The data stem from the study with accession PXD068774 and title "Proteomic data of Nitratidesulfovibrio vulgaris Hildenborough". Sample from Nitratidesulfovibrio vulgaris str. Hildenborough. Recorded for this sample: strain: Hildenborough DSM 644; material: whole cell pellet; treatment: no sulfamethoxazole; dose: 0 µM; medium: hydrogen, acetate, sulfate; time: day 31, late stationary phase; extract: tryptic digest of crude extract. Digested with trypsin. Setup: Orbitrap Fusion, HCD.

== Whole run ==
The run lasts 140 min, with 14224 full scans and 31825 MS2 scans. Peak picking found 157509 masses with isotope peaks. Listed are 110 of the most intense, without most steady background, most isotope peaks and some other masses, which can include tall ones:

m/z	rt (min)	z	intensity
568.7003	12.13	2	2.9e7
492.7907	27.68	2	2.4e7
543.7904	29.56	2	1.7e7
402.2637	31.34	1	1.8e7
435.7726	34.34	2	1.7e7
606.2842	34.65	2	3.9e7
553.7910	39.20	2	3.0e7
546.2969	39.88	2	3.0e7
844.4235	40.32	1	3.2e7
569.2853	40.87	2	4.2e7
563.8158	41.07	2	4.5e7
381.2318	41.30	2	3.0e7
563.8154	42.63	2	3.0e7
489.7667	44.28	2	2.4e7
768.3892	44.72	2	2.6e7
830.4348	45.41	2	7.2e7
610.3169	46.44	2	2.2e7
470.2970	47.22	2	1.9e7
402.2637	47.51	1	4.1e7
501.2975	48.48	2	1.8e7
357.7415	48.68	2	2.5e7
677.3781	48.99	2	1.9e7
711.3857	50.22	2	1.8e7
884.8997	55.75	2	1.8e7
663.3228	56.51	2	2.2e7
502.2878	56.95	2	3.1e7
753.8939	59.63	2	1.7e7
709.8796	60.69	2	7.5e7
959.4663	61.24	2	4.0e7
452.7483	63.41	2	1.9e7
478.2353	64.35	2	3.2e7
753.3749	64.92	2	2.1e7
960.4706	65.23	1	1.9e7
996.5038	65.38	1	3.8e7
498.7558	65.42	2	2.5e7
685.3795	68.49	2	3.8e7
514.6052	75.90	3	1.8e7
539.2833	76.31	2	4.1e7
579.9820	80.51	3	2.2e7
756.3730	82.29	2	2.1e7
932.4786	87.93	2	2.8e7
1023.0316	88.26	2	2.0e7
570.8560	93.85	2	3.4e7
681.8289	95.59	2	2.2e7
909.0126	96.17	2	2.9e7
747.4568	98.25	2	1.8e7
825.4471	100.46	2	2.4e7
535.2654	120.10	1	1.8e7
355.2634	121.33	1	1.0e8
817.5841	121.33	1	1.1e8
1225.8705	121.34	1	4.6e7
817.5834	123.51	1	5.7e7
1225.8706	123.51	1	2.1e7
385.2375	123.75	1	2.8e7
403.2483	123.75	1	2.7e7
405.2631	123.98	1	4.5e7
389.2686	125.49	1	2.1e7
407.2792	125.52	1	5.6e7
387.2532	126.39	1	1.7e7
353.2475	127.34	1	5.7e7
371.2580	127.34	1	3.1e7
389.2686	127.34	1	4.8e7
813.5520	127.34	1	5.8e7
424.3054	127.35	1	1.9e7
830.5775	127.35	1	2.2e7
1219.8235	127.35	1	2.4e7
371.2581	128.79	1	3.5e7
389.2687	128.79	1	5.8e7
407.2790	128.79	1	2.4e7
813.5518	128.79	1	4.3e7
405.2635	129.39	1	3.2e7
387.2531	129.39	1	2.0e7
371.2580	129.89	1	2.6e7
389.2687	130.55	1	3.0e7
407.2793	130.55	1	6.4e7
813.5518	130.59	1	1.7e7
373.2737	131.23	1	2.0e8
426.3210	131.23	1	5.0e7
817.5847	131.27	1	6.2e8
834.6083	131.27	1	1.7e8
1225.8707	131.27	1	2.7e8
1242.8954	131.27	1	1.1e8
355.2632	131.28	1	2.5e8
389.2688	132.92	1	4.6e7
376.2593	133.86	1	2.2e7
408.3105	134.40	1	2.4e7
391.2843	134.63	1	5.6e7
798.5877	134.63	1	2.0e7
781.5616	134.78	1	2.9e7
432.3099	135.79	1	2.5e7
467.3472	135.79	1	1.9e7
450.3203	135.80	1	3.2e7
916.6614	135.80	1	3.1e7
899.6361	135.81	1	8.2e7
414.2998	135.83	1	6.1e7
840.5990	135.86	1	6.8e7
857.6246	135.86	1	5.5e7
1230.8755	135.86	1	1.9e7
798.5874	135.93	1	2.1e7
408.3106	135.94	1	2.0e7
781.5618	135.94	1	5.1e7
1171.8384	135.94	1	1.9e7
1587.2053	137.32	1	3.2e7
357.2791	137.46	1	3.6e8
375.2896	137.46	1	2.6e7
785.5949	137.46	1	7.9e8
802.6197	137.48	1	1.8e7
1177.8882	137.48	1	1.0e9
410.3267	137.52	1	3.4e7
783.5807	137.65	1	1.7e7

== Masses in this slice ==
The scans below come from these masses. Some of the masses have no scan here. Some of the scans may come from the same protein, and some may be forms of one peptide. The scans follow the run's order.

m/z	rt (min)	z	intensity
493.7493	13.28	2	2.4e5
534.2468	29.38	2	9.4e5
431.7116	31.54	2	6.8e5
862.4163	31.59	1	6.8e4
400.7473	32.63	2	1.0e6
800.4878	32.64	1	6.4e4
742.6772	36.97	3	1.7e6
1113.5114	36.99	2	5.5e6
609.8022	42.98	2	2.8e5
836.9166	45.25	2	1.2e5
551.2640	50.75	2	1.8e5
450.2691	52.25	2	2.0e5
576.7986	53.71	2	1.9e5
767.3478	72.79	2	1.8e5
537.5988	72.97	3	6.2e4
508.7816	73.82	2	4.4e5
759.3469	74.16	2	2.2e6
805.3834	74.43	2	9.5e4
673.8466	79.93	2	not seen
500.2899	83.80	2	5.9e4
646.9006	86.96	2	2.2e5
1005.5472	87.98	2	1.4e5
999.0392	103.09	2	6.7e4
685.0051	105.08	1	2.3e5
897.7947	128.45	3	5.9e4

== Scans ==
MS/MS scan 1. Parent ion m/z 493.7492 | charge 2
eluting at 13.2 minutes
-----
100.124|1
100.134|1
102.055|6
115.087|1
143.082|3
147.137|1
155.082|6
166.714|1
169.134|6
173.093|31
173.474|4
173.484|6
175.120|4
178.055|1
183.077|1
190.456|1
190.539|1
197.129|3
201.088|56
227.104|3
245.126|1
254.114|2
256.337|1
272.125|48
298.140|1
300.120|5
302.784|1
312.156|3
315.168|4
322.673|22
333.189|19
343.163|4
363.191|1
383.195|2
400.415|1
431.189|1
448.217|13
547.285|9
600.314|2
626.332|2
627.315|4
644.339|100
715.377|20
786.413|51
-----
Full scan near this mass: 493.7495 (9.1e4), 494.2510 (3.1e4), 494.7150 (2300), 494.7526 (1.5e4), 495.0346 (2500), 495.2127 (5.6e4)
Fragment annotation: 175.120 [y1], 333.189 [y3], 448.217 [y4], 547.285 [y5], 644.339 [y6], 322.673 [y6^2+], 715.377 [y7], 786.413 [y8], 201.088 [b2], 272.125 [b3], 343.163 [b4], 245.126 [y2-NH3], 431.189 [y4-NH3], 626.332 [y6-H2O], 627.315 [y6-NH3], 183.077 [b2-H2O], 254.114 [b3-H2O], 173.093 [a2], 315.168 [a4], 115.087 [int. AA-CO], 143.082 [int. AA], 169.134 [int. PV-CO], 197.129 [int. PV], 312.156 [int. PVD], 383.195 [int. APVD], 102.055 [E immonium]
Best match: AEAAPVDASR (0.99)

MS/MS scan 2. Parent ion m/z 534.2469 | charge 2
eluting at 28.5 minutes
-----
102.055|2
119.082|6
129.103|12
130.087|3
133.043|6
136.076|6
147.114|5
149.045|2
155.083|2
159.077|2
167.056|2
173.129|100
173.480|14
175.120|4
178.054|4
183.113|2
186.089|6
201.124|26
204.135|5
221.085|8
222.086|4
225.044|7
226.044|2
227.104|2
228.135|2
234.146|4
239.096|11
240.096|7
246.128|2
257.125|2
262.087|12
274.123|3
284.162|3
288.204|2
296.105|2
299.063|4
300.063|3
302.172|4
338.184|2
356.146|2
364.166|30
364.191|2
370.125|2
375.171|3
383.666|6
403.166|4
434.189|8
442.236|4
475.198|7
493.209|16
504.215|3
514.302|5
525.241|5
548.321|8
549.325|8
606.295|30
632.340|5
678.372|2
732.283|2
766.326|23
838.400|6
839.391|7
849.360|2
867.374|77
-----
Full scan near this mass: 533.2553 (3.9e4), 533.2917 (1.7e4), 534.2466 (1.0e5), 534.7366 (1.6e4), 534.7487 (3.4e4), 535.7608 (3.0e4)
Fragment annotation: 147.114 [y1], 204.135 [y2], 364.166 [y3], 493.209 [y4], 606.295 [y5], 766.326 [y6], 383.666 [y6^2+], 867.374 [y7], 434.189 [y7^2+], 201.124 [b2], 302.172 [b3], 129.103 [y1-H2O], 130.087 [y1-NH3], 475.198 [y4-H2O], 849.360 [y7-H2O], 183.113 [b2-H2O], 284.162 [b3-H2O], 173.129 [a2], 525.241 [parent-H2O^2+], 246.128 [int. C[+57.0215]L-CO], 262.087 [int. TC[+57.0215]], 274.123 [int. C[+57.0215]L], 375.171 [int. ITC[+57.0215]], 403.166 [int. C[+57.0215]LE], 504.215 [int. TC[+57.0215]LE], 102.055 [E immonium], 133.043 [C(cam) immonium]
Best match: SITC[+57.0215]LEC[+57.0215]GK (0.99)

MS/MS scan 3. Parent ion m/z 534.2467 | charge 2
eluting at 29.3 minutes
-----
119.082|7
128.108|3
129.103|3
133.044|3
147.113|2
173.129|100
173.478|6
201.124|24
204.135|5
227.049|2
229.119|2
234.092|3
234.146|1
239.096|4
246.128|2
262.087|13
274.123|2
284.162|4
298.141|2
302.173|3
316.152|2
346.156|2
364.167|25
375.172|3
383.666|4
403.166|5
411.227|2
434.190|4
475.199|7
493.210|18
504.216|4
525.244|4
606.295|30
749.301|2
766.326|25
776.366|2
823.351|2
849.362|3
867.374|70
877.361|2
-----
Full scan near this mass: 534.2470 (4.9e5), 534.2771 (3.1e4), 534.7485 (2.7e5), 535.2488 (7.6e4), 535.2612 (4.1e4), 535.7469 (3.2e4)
Same precursor as scan 2. Shared peaks include that scan's y2, y3, y4, y5, y6, y6^2+, y7 and y7^2+.
Fragment annotation: 147.113 [y1], 204.135 [y2], 364.167 [y3], 493.210 [y4], 606.295 [y5], 766.326 [y6], 383.666 [y6^2+], 867.374 [y7], 434.190 [y7^2+], 201.124 [b2], 302.173 [b3], 129.103 [y1-H2O], 346.156 [y3-H2O], 475.199 [y4-H2O], 749.301 [y6-NH3], 849.362 [y7-H2O], 284.162 [b3-H2O], 173.129 [a2], 525.244 [parent-H2O^2+], 234.092 [int. TC[+57.0215]-CO], 246.128 [int. C[+57.0215]L-CO], 262.087 [int. TC[+57.0215]], 274.123 [int. C[+57.0215]L], 375.172 [int. ITC[+57.0215]], 403.166 [int. C[+57.0215]LE], 504.216 [int. TC[+57.0215]LE], 133.044 [C(cam) immonium]
Best match: SITC[+57.0215]LEC[+57.0215]GK (0.99)

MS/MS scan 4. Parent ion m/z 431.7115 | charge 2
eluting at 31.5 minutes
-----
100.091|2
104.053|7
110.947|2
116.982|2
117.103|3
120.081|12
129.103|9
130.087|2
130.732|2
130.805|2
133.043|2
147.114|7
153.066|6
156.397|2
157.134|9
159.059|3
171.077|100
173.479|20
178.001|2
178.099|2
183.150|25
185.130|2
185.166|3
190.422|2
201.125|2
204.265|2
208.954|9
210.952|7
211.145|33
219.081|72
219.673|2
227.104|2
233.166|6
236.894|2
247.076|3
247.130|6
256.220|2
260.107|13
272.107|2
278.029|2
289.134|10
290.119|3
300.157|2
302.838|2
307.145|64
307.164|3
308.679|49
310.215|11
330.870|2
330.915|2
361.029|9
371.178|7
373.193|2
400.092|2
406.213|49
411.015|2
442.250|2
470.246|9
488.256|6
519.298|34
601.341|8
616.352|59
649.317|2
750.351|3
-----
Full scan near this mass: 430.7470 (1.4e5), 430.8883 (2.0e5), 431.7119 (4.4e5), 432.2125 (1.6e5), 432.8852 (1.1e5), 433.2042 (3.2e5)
Fragment annotation: 147.114 [y1], 307.145 [y2], 406.213 [y3], 519.298 [y4], 616.352 [y5], 308.679 [y5^2+], 247.076 [b2], 129.103 [y1-H2O], 130.087 [y1-NH3], 289.134 [y2-H2O], 290.119 [y2-NH3], 219.081 [a2], 183.150 [int. PL-CO], 211.145 [int. PL], 260.107 [int. VC[+57.0215]], 310.215 [int. PLV], 373.193 [int. LVC[+57.0215]], 470.246 [int. PLVC[+57.0215]], 104.053 [M immonium], 133.043 [C(cam) immonium]
Best match: DMPLVC[+57.0215]K (0.99)

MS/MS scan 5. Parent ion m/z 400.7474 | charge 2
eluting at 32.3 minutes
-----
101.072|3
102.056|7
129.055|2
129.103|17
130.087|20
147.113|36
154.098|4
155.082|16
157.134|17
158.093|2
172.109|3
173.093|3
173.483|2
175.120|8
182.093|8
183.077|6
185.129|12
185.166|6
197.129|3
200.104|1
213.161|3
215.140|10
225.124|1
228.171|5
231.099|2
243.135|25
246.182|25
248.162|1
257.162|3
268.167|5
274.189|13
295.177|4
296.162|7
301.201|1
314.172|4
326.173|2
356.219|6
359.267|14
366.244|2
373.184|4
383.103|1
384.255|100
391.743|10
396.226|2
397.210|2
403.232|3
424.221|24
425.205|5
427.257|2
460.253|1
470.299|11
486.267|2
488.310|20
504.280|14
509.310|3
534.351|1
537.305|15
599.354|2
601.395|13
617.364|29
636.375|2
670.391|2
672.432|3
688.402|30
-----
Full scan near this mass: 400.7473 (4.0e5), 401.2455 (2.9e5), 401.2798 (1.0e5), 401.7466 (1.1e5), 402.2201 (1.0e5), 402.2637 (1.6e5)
Fragment annotation: 147.113 [y1], 246.182 [y2], 359.267 [y3], 488.310 [y4], 601.395 [y5], 301.201 [y5^2+], 672.432 [y6], 200.104 [b2], 129.103 [y1-H2O], 130.087 [y1-NH3], 228.171 [y2-H2O], 470.299 [y4-H2O], 182.093 [b2-H2O], 183.077 [b2-NH3], 295.177 [b3-H2O], 296.162 [b3-NH3], 424.221 [b4-H2O], 425.205 [b4-NH3], 537.305 [b5-H2O], 636.375 [b6-H2O], 101.072 [a1], 172.109 [a2], 391.743 [parent-H2O^2+], 314.172 [int. ALE], 356.219 [int. LEI], 427.257 [int. ALEI], 102.056 [E immonium]
Best match: QALEIVK (0.99)

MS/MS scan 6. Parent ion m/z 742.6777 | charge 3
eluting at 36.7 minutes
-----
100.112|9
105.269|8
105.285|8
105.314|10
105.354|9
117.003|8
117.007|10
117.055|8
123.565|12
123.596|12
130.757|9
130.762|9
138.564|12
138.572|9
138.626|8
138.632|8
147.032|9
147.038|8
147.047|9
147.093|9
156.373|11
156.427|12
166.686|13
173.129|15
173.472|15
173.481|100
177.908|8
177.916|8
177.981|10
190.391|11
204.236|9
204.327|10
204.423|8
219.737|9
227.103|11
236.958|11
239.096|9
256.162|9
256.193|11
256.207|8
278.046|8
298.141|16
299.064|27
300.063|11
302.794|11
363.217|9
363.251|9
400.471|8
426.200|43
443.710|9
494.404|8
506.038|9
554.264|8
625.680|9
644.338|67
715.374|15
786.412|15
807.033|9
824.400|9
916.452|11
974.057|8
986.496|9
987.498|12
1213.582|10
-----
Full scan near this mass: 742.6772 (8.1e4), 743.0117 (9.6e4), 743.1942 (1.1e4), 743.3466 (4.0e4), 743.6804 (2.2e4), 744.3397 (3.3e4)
Relative to scan 1, the neutral mass is about 1239.53 Da heavier. Shared peaks include that scan's y6, y7 and y8.
Fragment annotation: 644.338 [y6], 715.374 [y7], 786.412 [y8], 986.496 [y10], 173.129 [a2], 987.498 [y10 isotope]
Best match: SISDGEPAEQPEAEAAPVDASR (0.60); else something else (0.40)

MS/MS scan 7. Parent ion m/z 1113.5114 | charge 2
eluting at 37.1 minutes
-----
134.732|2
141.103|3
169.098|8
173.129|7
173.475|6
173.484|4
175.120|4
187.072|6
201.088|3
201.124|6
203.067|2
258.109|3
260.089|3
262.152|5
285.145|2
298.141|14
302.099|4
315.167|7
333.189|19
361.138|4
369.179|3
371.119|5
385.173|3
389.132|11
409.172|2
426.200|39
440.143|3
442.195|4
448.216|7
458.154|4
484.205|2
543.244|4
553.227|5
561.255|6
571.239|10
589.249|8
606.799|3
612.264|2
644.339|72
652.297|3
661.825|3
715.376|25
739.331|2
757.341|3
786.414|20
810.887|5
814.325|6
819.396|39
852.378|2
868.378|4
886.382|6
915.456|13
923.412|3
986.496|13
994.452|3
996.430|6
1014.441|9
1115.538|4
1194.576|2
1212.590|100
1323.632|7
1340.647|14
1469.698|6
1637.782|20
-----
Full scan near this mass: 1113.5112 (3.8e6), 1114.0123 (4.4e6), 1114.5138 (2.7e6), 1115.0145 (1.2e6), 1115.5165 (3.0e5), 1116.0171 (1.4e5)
Relative to scan 1, the neutral mass is about 1239.52 Da heavier. Shared peaks include scan 1's y1, y3, y4, y6, y7 and y8.
Fragment annotation: 175.120 [y1], 262.152 [y2], 333.189 [y3], 448.216 [y4], 644.339 [y6], 715.376 [y7], 786.414 [y8], 915.456 [y9], 986.496 [y10], 1115.538 [y11], 1212.590 [y12], 606.799 [y12^2+], 1340.647 [y13], 1469.698 [y14], 1637.782 [y16], 819.396 [y16^2+], 201.124 [b2], 589.249 [b6], 757.341 [b8], 886.382 [b9], 1014.441 [b10], 1194.576 [y12-H2O], 1323.632 [y13-NH3], 661.825 [y13-H2O^2+], 810.887 [y16-NH3^2+], 385.173 [b4-H2O], 442.195 [b5-H2O], 571.239 [b6-H2O], 739.331 [b8-H2O], 868.378 [b9-H2O], 996.430 [b10-H2O], 173.129 [a2], 561.255 [a6], 141.103 [int. PA-CO], 169.098 [int. PA], 187.072 [int. GE], 201.088 [int. AE], 203.067 [int. SD], 258.109 [int. EQ], 260.089 [int. SDG], 298.141 [int. EPA], 302.099 [int. DGE], 369.179 [int. EAAP], 389.132 [int. SDGE], 426.200 [int. PAEQ], 484.205 [int. EQPE], 652.297 [int. PAEQPE]
Best match: SISDGEPAEQPEAEAAPVDASR (0.99)

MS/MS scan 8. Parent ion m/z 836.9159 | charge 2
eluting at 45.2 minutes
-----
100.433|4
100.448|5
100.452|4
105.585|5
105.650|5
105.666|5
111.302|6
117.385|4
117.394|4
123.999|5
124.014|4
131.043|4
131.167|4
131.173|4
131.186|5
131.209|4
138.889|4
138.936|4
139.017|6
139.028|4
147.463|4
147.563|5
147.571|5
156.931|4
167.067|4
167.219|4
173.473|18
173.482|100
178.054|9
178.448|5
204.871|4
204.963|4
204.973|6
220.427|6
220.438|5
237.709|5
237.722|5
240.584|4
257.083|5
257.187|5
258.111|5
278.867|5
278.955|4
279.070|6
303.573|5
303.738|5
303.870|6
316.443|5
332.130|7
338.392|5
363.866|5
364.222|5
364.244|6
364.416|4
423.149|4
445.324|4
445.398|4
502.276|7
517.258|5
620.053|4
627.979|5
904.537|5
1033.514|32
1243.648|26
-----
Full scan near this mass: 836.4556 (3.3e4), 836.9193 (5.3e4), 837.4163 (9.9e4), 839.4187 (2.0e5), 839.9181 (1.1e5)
Fragment annotation: 502.276 [y5], 1033.514 [y10], 517.258 [y10^2+], 1243.648 [y12]
Best match: ATAGEPLPVYGDGGNVR (0.50); else something else (0.50)

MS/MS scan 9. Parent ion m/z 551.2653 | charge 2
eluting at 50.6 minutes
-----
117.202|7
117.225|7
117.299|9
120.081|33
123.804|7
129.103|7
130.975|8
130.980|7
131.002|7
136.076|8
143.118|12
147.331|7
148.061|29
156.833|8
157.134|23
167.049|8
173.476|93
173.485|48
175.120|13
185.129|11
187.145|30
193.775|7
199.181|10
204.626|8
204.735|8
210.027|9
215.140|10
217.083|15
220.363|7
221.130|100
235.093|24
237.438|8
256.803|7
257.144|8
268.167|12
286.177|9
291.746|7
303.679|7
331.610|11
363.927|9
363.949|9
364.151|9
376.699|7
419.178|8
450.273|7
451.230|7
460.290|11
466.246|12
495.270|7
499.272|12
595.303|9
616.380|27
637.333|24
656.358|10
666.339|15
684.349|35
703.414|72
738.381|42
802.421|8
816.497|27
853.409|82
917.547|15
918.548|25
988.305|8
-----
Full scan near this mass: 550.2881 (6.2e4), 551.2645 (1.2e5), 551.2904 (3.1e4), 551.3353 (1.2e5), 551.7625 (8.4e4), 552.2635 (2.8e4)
Fragment annotation: 175.120 [y1], 451.230 [y3], 637.333 [y5], 738.381 [y6], 853.409 [y7], 364.151 [b3], 221.130 [a2], 120.081 [F immonium]
Best match: TFDTSVFER (0.99)
Another precursor seems to contribute: LATLSGVAITR, charge 2, m/z 551.33; its peaks: 185.129 [b2], 286.177 [b3], 460.290 [y4], 616.380 [y6], 703.414 [y7], 816.497 [y8], 917.547 [y9]

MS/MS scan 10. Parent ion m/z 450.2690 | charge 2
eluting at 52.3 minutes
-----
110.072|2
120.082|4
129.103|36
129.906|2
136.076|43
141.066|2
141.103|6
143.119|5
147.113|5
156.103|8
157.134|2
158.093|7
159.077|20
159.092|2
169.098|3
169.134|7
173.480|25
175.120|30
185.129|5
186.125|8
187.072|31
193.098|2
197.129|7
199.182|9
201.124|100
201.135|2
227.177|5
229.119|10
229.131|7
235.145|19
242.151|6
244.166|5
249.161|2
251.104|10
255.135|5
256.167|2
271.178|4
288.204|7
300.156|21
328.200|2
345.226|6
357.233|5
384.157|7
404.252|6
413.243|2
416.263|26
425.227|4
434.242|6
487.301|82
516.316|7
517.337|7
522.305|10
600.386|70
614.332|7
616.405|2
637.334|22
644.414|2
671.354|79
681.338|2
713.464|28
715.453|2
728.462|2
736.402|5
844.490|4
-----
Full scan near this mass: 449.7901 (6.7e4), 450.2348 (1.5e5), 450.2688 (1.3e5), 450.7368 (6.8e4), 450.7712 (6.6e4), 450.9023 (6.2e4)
Fragment annotation: 175.120 [y1], 345.226 [y3], 416.263 [y4], 487.301 [y5], 600.386 [y6], 713.464 [y7], 187.072 [b2], 300.156 [b3], 413.243 [b4], 158.093 [y1-NH3], 229.131 [y2-NH3], 328.200 [y3-NH3], 159.077 [a2], 242.151 [int. AAV], 256.167 [int. LAA]
Best match: DALLAAVAR (0.99)
Another precursor seems to contribute: DYVEEAKVELR, charge 3, m/z 450.90; its peaks: 288.204 [y2], 516.316 [y4], 644.414 [y5], 715.453 [y6], 844.490 [y7]

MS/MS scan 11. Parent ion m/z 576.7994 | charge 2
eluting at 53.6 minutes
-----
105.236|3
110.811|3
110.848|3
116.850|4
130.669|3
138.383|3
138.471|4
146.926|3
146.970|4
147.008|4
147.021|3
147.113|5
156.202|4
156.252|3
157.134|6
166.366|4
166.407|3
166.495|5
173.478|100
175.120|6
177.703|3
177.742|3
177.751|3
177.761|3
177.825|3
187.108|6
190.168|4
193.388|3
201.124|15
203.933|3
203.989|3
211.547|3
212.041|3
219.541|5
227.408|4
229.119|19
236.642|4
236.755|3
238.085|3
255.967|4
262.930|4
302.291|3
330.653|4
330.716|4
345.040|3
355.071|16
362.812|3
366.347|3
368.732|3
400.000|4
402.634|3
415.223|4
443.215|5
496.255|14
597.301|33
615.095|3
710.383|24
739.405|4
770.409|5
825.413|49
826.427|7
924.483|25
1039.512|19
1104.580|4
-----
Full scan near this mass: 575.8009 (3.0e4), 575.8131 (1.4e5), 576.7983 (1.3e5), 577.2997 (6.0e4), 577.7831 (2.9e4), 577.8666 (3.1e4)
Fragment annotation: 175.120 [y1], 496.255 [y4], 597.301 [y5], 710.383 [y6], 825.413 [y7], 924.483 [y8], 1039.512 [y9], 229.119 [b2], 443.215 [b4], 201.124 [a2], 415.223 [a4]
Best match: LDVDLTSYAR (0.99)

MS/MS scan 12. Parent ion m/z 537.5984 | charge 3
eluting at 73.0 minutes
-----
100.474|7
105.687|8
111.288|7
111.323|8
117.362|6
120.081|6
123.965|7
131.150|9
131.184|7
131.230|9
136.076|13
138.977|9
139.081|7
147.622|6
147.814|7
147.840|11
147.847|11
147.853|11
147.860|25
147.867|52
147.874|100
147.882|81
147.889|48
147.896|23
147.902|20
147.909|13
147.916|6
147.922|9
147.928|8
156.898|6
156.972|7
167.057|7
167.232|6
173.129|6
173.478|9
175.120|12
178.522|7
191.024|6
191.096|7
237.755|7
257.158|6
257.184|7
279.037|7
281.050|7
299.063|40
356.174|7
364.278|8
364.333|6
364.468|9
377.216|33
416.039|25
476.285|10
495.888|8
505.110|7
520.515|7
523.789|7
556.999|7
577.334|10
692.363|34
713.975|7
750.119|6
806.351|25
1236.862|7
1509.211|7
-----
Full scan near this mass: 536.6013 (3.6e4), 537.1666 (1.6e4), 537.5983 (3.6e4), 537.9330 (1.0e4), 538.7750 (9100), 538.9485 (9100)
Fragment annotation: 175.120 [y1], 377.216 [y3], 476.285 [y4], 577.334 [y5], 692.363 [y6], 356.174 [b3], 806.351 [b7], 120.081 [F immonium], 136.076 [Y immonium]
Best match: AFHETYGLDTVTTR (0.99)

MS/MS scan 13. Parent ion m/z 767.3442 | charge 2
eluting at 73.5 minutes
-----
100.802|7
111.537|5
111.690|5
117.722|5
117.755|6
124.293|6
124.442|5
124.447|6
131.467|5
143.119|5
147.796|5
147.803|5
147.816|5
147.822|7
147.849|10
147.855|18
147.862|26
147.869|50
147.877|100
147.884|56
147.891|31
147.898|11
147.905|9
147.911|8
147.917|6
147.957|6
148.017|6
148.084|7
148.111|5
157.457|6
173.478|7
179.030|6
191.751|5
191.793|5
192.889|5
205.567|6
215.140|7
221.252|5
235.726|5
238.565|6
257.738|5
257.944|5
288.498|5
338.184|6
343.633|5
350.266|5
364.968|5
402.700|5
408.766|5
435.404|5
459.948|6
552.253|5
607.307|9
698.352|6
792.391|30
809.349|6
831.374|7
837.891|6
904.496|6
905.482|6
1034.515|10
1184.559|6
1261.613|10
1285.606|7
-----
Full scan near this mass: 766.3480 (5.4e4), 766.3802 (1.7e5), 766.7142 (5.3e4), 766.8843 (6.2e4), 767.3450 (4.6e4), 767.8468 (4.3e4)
Fragment annotation: 698.352 [y6], 1184.559 [y10], 1285.606 [y11]
Best match: TM[+15.9949]TEDEISSMVFK (0.90)

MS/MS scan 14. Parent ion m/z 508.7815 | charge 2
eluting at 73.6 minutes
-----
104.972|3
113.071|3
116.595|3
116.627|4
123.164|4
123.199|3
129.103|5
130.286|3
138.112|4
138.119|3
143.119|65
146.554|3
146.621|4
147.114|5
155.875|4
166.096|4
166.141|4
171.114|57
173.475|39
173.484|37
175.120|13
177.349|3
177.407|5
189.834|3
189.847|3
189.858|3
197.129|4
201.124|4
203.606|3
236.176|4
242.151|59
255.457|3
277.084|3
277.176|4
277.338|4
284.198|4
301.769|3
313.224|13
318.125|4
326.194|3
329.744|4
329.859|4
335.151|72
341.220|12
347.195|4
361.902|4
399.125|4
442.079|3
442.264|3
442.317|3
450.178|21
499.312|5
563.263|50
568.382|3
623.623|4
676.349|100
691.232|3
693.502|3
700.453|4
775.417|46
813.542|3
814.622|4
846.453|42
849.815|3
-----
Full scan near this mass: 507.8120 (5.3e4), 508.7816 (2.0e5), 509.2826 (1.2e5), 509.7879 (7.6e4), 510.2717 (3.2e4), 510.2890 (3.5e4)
Fragment annotation: 175.120 [y1], 335.151 [y2], 450.178 [y3], 563.263 [y4], 676.349 [y5], 775.417 [y6], 846.453 [y7], 171.114 [b2], 242.151 [b3], 341.220 [b4], 318.125 [y2-NH3], 143.119 [a2], 313.224 [a4], 284.198 [int. LAV]
Best match: GLAVLLDC[+57.0215]R (0.99)

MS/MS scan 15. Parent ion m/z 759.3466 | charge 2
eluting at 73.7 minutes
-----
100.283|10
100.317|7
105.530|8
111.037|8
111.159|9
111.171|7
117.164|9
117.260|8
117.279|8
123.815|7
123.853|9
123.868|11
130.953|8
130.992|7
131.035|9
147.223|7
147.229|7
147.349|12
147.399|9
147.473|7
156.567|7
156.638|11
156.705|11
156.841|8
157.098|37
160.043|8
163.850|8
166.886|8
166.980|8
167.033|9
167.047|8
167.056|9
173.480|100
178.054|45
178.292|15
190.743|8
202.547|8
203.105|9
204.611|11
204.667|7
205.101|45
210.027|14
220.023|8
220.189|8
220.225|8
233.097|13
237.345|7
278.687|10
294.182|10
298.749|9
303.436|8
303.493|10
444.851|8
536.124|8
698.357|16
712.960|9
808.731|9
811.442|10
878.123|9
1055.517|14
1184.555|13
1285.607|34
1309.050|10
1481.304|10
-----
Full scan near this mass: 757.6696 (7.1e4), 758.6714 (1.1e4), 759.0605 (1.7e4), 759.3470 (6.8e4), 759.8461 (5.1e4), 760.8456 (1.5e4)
Against scan 13, the neutral mass is about 16.00 Da lighter. The peaks in common include scan 13's y6, y10 and y11.
Fragment annotation: 294.182 [y2], 698.357 [y6], 811.442 [y7], 1055.517 [y9], 1184.555 [y10], 1285.607 [y11], 233.097 [b2], 205.101 [a2]
Best match: TMTEDEISSMVFK (0.99)

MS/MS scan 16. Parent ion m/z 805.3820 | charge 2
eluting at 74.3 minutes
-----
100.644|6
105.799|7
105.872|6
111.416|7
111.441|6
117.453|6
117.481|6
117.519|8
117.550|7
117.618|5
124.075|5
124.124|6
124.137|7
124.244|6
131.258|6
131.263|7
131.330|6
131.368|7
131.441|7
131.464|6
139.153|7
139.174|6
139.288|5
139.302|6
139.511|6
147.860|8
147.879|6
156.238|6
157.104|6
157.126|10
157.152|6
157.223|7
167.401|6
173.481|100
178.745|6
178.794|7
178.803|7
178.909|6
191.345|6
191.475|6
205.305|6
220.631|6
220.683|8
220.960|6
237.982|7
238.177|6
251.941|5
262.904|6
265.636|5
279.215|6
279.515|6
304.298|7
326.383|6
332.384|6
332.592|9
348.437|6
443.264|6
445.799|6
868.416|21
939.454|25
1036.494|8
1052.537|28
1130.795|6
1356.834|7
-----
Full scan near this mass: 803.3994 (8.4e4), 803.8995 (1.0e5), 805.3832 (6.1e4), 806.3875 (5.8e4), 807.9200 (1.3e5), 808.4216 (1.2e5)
Fragment annotation: 868.416 [y8], 939.454 [y9], 1052.537 [y10]
Best match: ANDAWLASVESGAYR (0.60); else something else (0.40)

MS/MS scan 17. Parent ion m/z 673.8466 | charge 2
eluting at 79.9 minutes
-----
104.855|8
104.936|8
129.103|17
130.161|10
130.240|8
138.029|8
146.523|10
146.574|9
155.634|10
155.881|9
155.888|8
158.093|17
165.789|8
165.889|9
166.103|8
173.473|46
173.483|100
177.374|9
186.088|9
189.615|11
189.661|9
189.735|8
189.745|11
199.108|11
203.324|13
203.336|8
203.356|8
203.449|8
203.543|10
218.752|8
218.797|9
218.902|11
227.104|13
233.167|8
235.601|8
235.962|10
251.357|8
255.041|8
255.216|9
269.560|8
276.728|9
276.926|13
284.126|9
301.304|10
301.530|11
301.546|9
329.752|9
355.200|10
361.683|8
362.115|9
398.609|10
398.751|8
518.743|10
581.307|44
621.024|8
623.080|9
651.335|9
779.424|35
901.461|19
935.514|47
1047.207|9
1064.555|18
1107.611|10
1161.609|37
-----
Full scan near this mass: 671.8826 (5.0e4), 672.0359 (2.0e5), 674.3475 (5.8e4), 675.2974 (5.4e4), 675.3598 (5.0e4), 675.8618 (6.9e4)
Fragment annotation: 779.424 [y6], 935.514 [y8], 1064.555 [y9], 1161.609 [y10], 581.307 [y10^2+], 186.088 [b2], 158.093 [a2], 284.126 [int. PEG]
Best match: NAPEGVTFLGWR (0.90)

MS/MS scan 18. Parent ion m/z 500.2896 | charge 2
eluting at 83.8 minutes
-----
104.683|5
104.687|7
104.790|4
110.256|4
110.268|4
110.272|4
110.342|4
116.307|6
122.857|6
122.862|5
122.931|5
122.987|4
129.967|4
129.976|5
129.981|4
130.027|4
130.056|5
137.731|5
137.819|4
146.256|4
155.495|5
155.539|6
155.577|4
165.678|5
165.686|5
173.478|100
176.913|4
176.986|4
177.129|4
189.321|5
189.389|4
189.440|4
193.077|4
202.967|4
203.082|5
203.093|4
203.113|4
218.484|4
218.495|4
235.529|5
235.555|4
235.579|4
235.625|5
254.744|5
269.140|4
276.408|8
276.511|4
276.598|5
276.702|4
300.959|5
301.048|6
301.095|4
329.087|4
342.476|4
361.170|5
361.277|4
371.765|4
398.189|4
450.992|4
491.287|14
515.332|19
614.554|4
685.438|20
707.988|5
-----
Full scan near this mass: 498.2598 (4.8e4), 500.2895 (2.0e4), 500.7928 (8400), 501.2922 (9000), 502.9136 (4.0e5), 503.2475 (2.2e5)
Fragment annotation: 515.332 [y5], 685.438 [y7], 491.287 [parent-H2O^2+]
Best match: QWAVLLGGR (0.25); else something else (0.75)

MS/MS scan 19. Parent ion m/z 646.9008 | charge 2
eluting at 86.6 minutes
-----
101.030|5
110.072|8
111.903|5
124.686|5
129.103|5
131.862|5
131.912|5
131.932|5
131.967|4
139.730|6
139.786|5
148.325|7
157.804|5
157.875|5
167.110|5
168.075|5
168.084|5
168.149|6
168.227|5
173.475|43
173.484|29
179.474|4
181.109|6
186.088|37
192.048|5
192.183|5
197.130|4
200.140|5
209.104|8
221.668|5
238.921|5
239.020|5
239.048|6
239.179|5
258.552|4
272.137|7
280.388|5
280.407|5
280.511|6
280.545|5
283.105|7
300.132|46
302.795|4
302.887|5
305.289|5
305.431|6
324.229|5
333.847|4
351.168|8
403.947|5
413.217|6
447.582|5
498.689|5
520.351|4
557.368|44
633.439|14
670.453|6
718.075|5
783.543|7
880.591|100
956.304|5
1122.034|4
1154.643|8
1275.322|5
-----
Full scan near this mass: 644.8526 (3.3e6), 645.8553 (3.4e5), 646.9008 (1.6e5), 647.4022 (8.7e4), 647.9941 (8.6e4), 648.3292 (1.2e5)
Fragment annotation: 557.368 [y5], 670.453 [y6], 783.543 [y7], 880.591 [y8], 186.088 [b2], 300.132 [b3], 413.217 [b4], 129.103 [y1-H2O], 168.075 [b2-H2O], 283.105 [b3-NH3], 272.137 [a3], 197.130 [int. PV], 324.229 [int. IPL], 520.351 [int. PLLPV], 633.439 [int. PLLPVL]
Best match: ANNIPLLPVLTK (0.99)

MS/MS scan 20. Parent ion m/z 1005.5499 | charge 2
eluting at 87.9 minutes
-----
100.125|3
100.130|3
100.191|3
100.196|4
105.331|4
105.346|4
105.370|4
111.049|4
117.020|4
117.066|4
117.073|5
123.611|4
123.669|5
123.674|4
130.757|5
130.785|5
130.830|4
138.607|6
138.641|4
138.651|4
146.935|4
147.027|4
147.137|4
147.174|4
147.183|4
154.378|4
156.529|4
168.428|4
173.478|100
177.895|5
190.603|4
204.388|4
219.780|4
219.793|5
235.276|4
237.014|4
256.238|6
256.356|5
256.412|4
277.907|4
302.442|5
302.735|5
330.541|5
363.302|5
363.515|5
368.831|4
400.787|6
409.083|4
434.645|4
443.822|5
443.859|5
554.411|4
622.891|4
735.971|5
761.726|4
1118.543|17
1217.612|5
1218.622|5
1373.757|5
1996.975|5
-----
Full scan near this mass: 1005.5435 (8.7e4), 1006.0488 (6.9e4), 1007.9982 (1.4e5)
Fragment annotation: 1118.543 [y11], 1217.612 [y12], 1218.622 [y12 isotope]
Best match: GLEAPVLLVTGNPSLDTASR (0.60); else something else (0.40)

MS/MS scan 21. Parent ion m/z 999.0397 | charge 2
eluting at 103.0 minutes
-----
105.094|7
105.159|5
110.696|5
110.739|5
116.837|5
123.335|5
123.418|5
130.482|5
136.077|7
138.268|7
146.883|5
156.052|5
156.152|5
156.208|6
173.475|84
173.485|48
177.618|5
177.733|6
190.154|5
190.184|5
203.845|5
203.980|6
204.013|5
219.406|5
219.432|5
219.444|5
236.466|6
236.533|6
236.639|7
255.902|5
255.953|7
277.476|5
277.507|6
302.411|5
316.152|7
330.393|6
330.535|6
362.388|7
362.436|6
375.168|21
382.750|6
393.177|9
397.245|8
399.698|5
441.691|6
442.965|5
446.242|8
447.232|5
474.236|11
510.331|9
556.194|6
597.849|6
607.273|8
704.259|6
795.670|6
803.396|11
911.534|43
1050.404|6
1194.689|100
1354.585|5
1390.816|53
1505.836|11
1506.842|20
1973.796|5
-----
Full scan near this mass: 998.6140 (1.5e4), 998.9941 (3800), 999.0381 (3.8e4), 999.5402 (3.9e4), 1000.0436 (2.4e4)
Fragment annotation: 911.534 [y9], 1194.689 [y12], 597.849 [y12^2+], 1390.816 [y14], 1505.836 [y15], 393.177 [b4], 607.273 [b6], 803.396 [b8], 375.168 [b4-H2O], 474.236 [b5-H2O], 316.152 [int. TVD], 136.077 [Y immonium]
Best match: AGYTVDPVPSVPAALEAALR (0.90)

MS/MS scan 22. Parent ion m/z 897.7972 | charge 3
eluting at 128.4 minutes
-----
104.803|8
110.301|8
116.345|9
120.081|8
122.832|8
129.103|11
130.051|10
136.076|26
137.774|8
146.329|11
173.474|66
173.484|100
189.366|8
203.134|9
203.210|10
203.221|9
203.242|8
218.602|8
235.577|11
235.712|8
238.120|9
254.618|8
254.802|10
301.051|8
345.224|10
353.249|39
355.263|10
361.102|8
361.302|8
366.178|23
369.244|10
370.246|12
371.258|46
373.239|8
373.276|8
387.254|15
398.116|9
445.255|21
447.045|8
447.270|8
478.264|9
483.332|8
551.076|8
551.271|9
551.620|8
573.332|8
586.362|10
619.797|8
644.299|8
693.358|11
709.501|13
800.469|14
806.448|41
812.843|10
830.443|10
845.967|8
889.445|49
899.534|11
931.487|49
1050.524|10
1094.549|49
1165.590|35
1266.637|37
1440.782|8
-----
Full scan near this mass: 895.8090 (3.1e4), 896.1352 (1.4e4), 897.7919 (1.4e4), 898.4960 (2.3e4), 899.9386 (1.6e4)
Fragment annotation: nothing assigned
Best match: no peptide assigned

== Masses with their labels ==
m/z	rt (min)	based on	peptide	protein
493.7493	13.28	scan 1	AEAAPVDASR	Transcriptional regulator, putative (Q726M6)
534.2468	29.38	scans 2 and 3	SITC[+57.0215]LEC[+57.0215]GK	Transcriptional regulator, putative (Q726M6)
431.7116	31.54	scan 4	DMPLVC[+57.0215]K	Transcriptional regulator, putative (Q726M6)
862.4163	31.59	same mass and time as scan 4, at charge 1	DMPLVC[+57.0215]K	Transcriptional regulator, putative (Q726M6)
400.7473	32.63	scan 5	QALEIVK	Transcriptional regulator, putative (Q726M6)
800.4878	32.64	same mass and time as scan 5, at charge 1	QALEIVK	Transcriptional regulator, putative (Q726M6)
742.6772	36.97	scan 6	SISDGEPAEQPEAEAAPVDASR (uncertain)	Transcriptional regulator, putative (Q726M6), if the peptide is right
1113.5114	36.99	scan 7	SISDGEPAEQPEAEAAPVDASR	Transcriptional regulator, putative (Q726M6)
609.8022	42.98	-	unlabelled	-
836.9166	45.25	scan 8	ATAGEPLPVYGDGGNVR (uncertain)	rfbB, if the peptide is right
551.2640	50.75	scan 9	TFDTSVFER	Glycosyl transferase, group 1 family protein (Q72FD4)
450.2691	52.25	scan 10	DALLAAVAR	Sigma-54 dependent transcriptional regulator/response regulator (Q72E35)
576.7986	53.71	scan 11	LDVDLTSYAR	engB
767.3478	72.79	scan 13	TM[+15.9949]TEDEISSMVFK	Transcriptional regulator, putative (Q726M6)
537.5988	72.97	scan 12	AFHETYGLDTVTTR	rfbB
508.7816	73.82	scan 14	GLAVLLDC[+57.0215]R	engB
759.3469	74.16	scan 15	TMTEDEISSMVFK	Transcriptional regulator, putative (Q726M6)
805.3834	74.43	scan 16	ANDAWLASVESGAYR (uncertain)	rfbB, if the peptide is right
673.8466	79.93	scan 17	NAPEGVTFLGWR	Glycosyl transferase, group 1 family protein (Q72FD4)
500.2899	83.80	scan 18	QWAVLLGGR (only a guess)	engB, if the peptide is right
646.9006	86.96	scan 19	ANNIPLLPVLTK	engB
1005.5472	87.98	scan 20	GLEAPVLLVTGNPSLDTASR (uncertain)	Sigma-54 dependent transcriptional regulator/response regulator (Q72E35), if the peptide is right
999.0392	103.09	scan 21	AGYTVDPVPSVPAALEAALR	Sigma-54 dependent transcriptional regulator/response regulator (Q72E35)
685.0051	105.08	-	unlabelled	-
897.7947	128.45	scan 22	unlabelled	-

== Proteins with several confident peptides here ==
- Scans 1, 2, 3, 4, 5, 7, 13 and 15: 6 peptides of Transcriptional regulator, putative (DVU_3080, Q726M6). These scans cover residues 7-13, 20-32, 39-60, 66-74 and 103-109 of its 132 residues. Scan 6 may belong here too.
- Scans 9 and 17: 2 peptides of Glycosyl transferase, group 1 family protein (DVU_0280, Q72FD4). These scans cover residues 254-265 and 356-364 of its 379 residues.
- Scans 10 and 21: 2 peptides of Sigma-54 dependent transcriptional regulator/response regulator (DVU_0744, Q72E35). These scans cover residues 24-43 and 107-115 of its 569 residues. Scan 20 may belong here too.
- Scans 11, 14 and 19: 3 peptides of Probable GTP-binding protein EngB (engB, Q72BH2). These scans cover residues 108-116 and 122-143 of its 216 residues. Scan 18 may belong here too.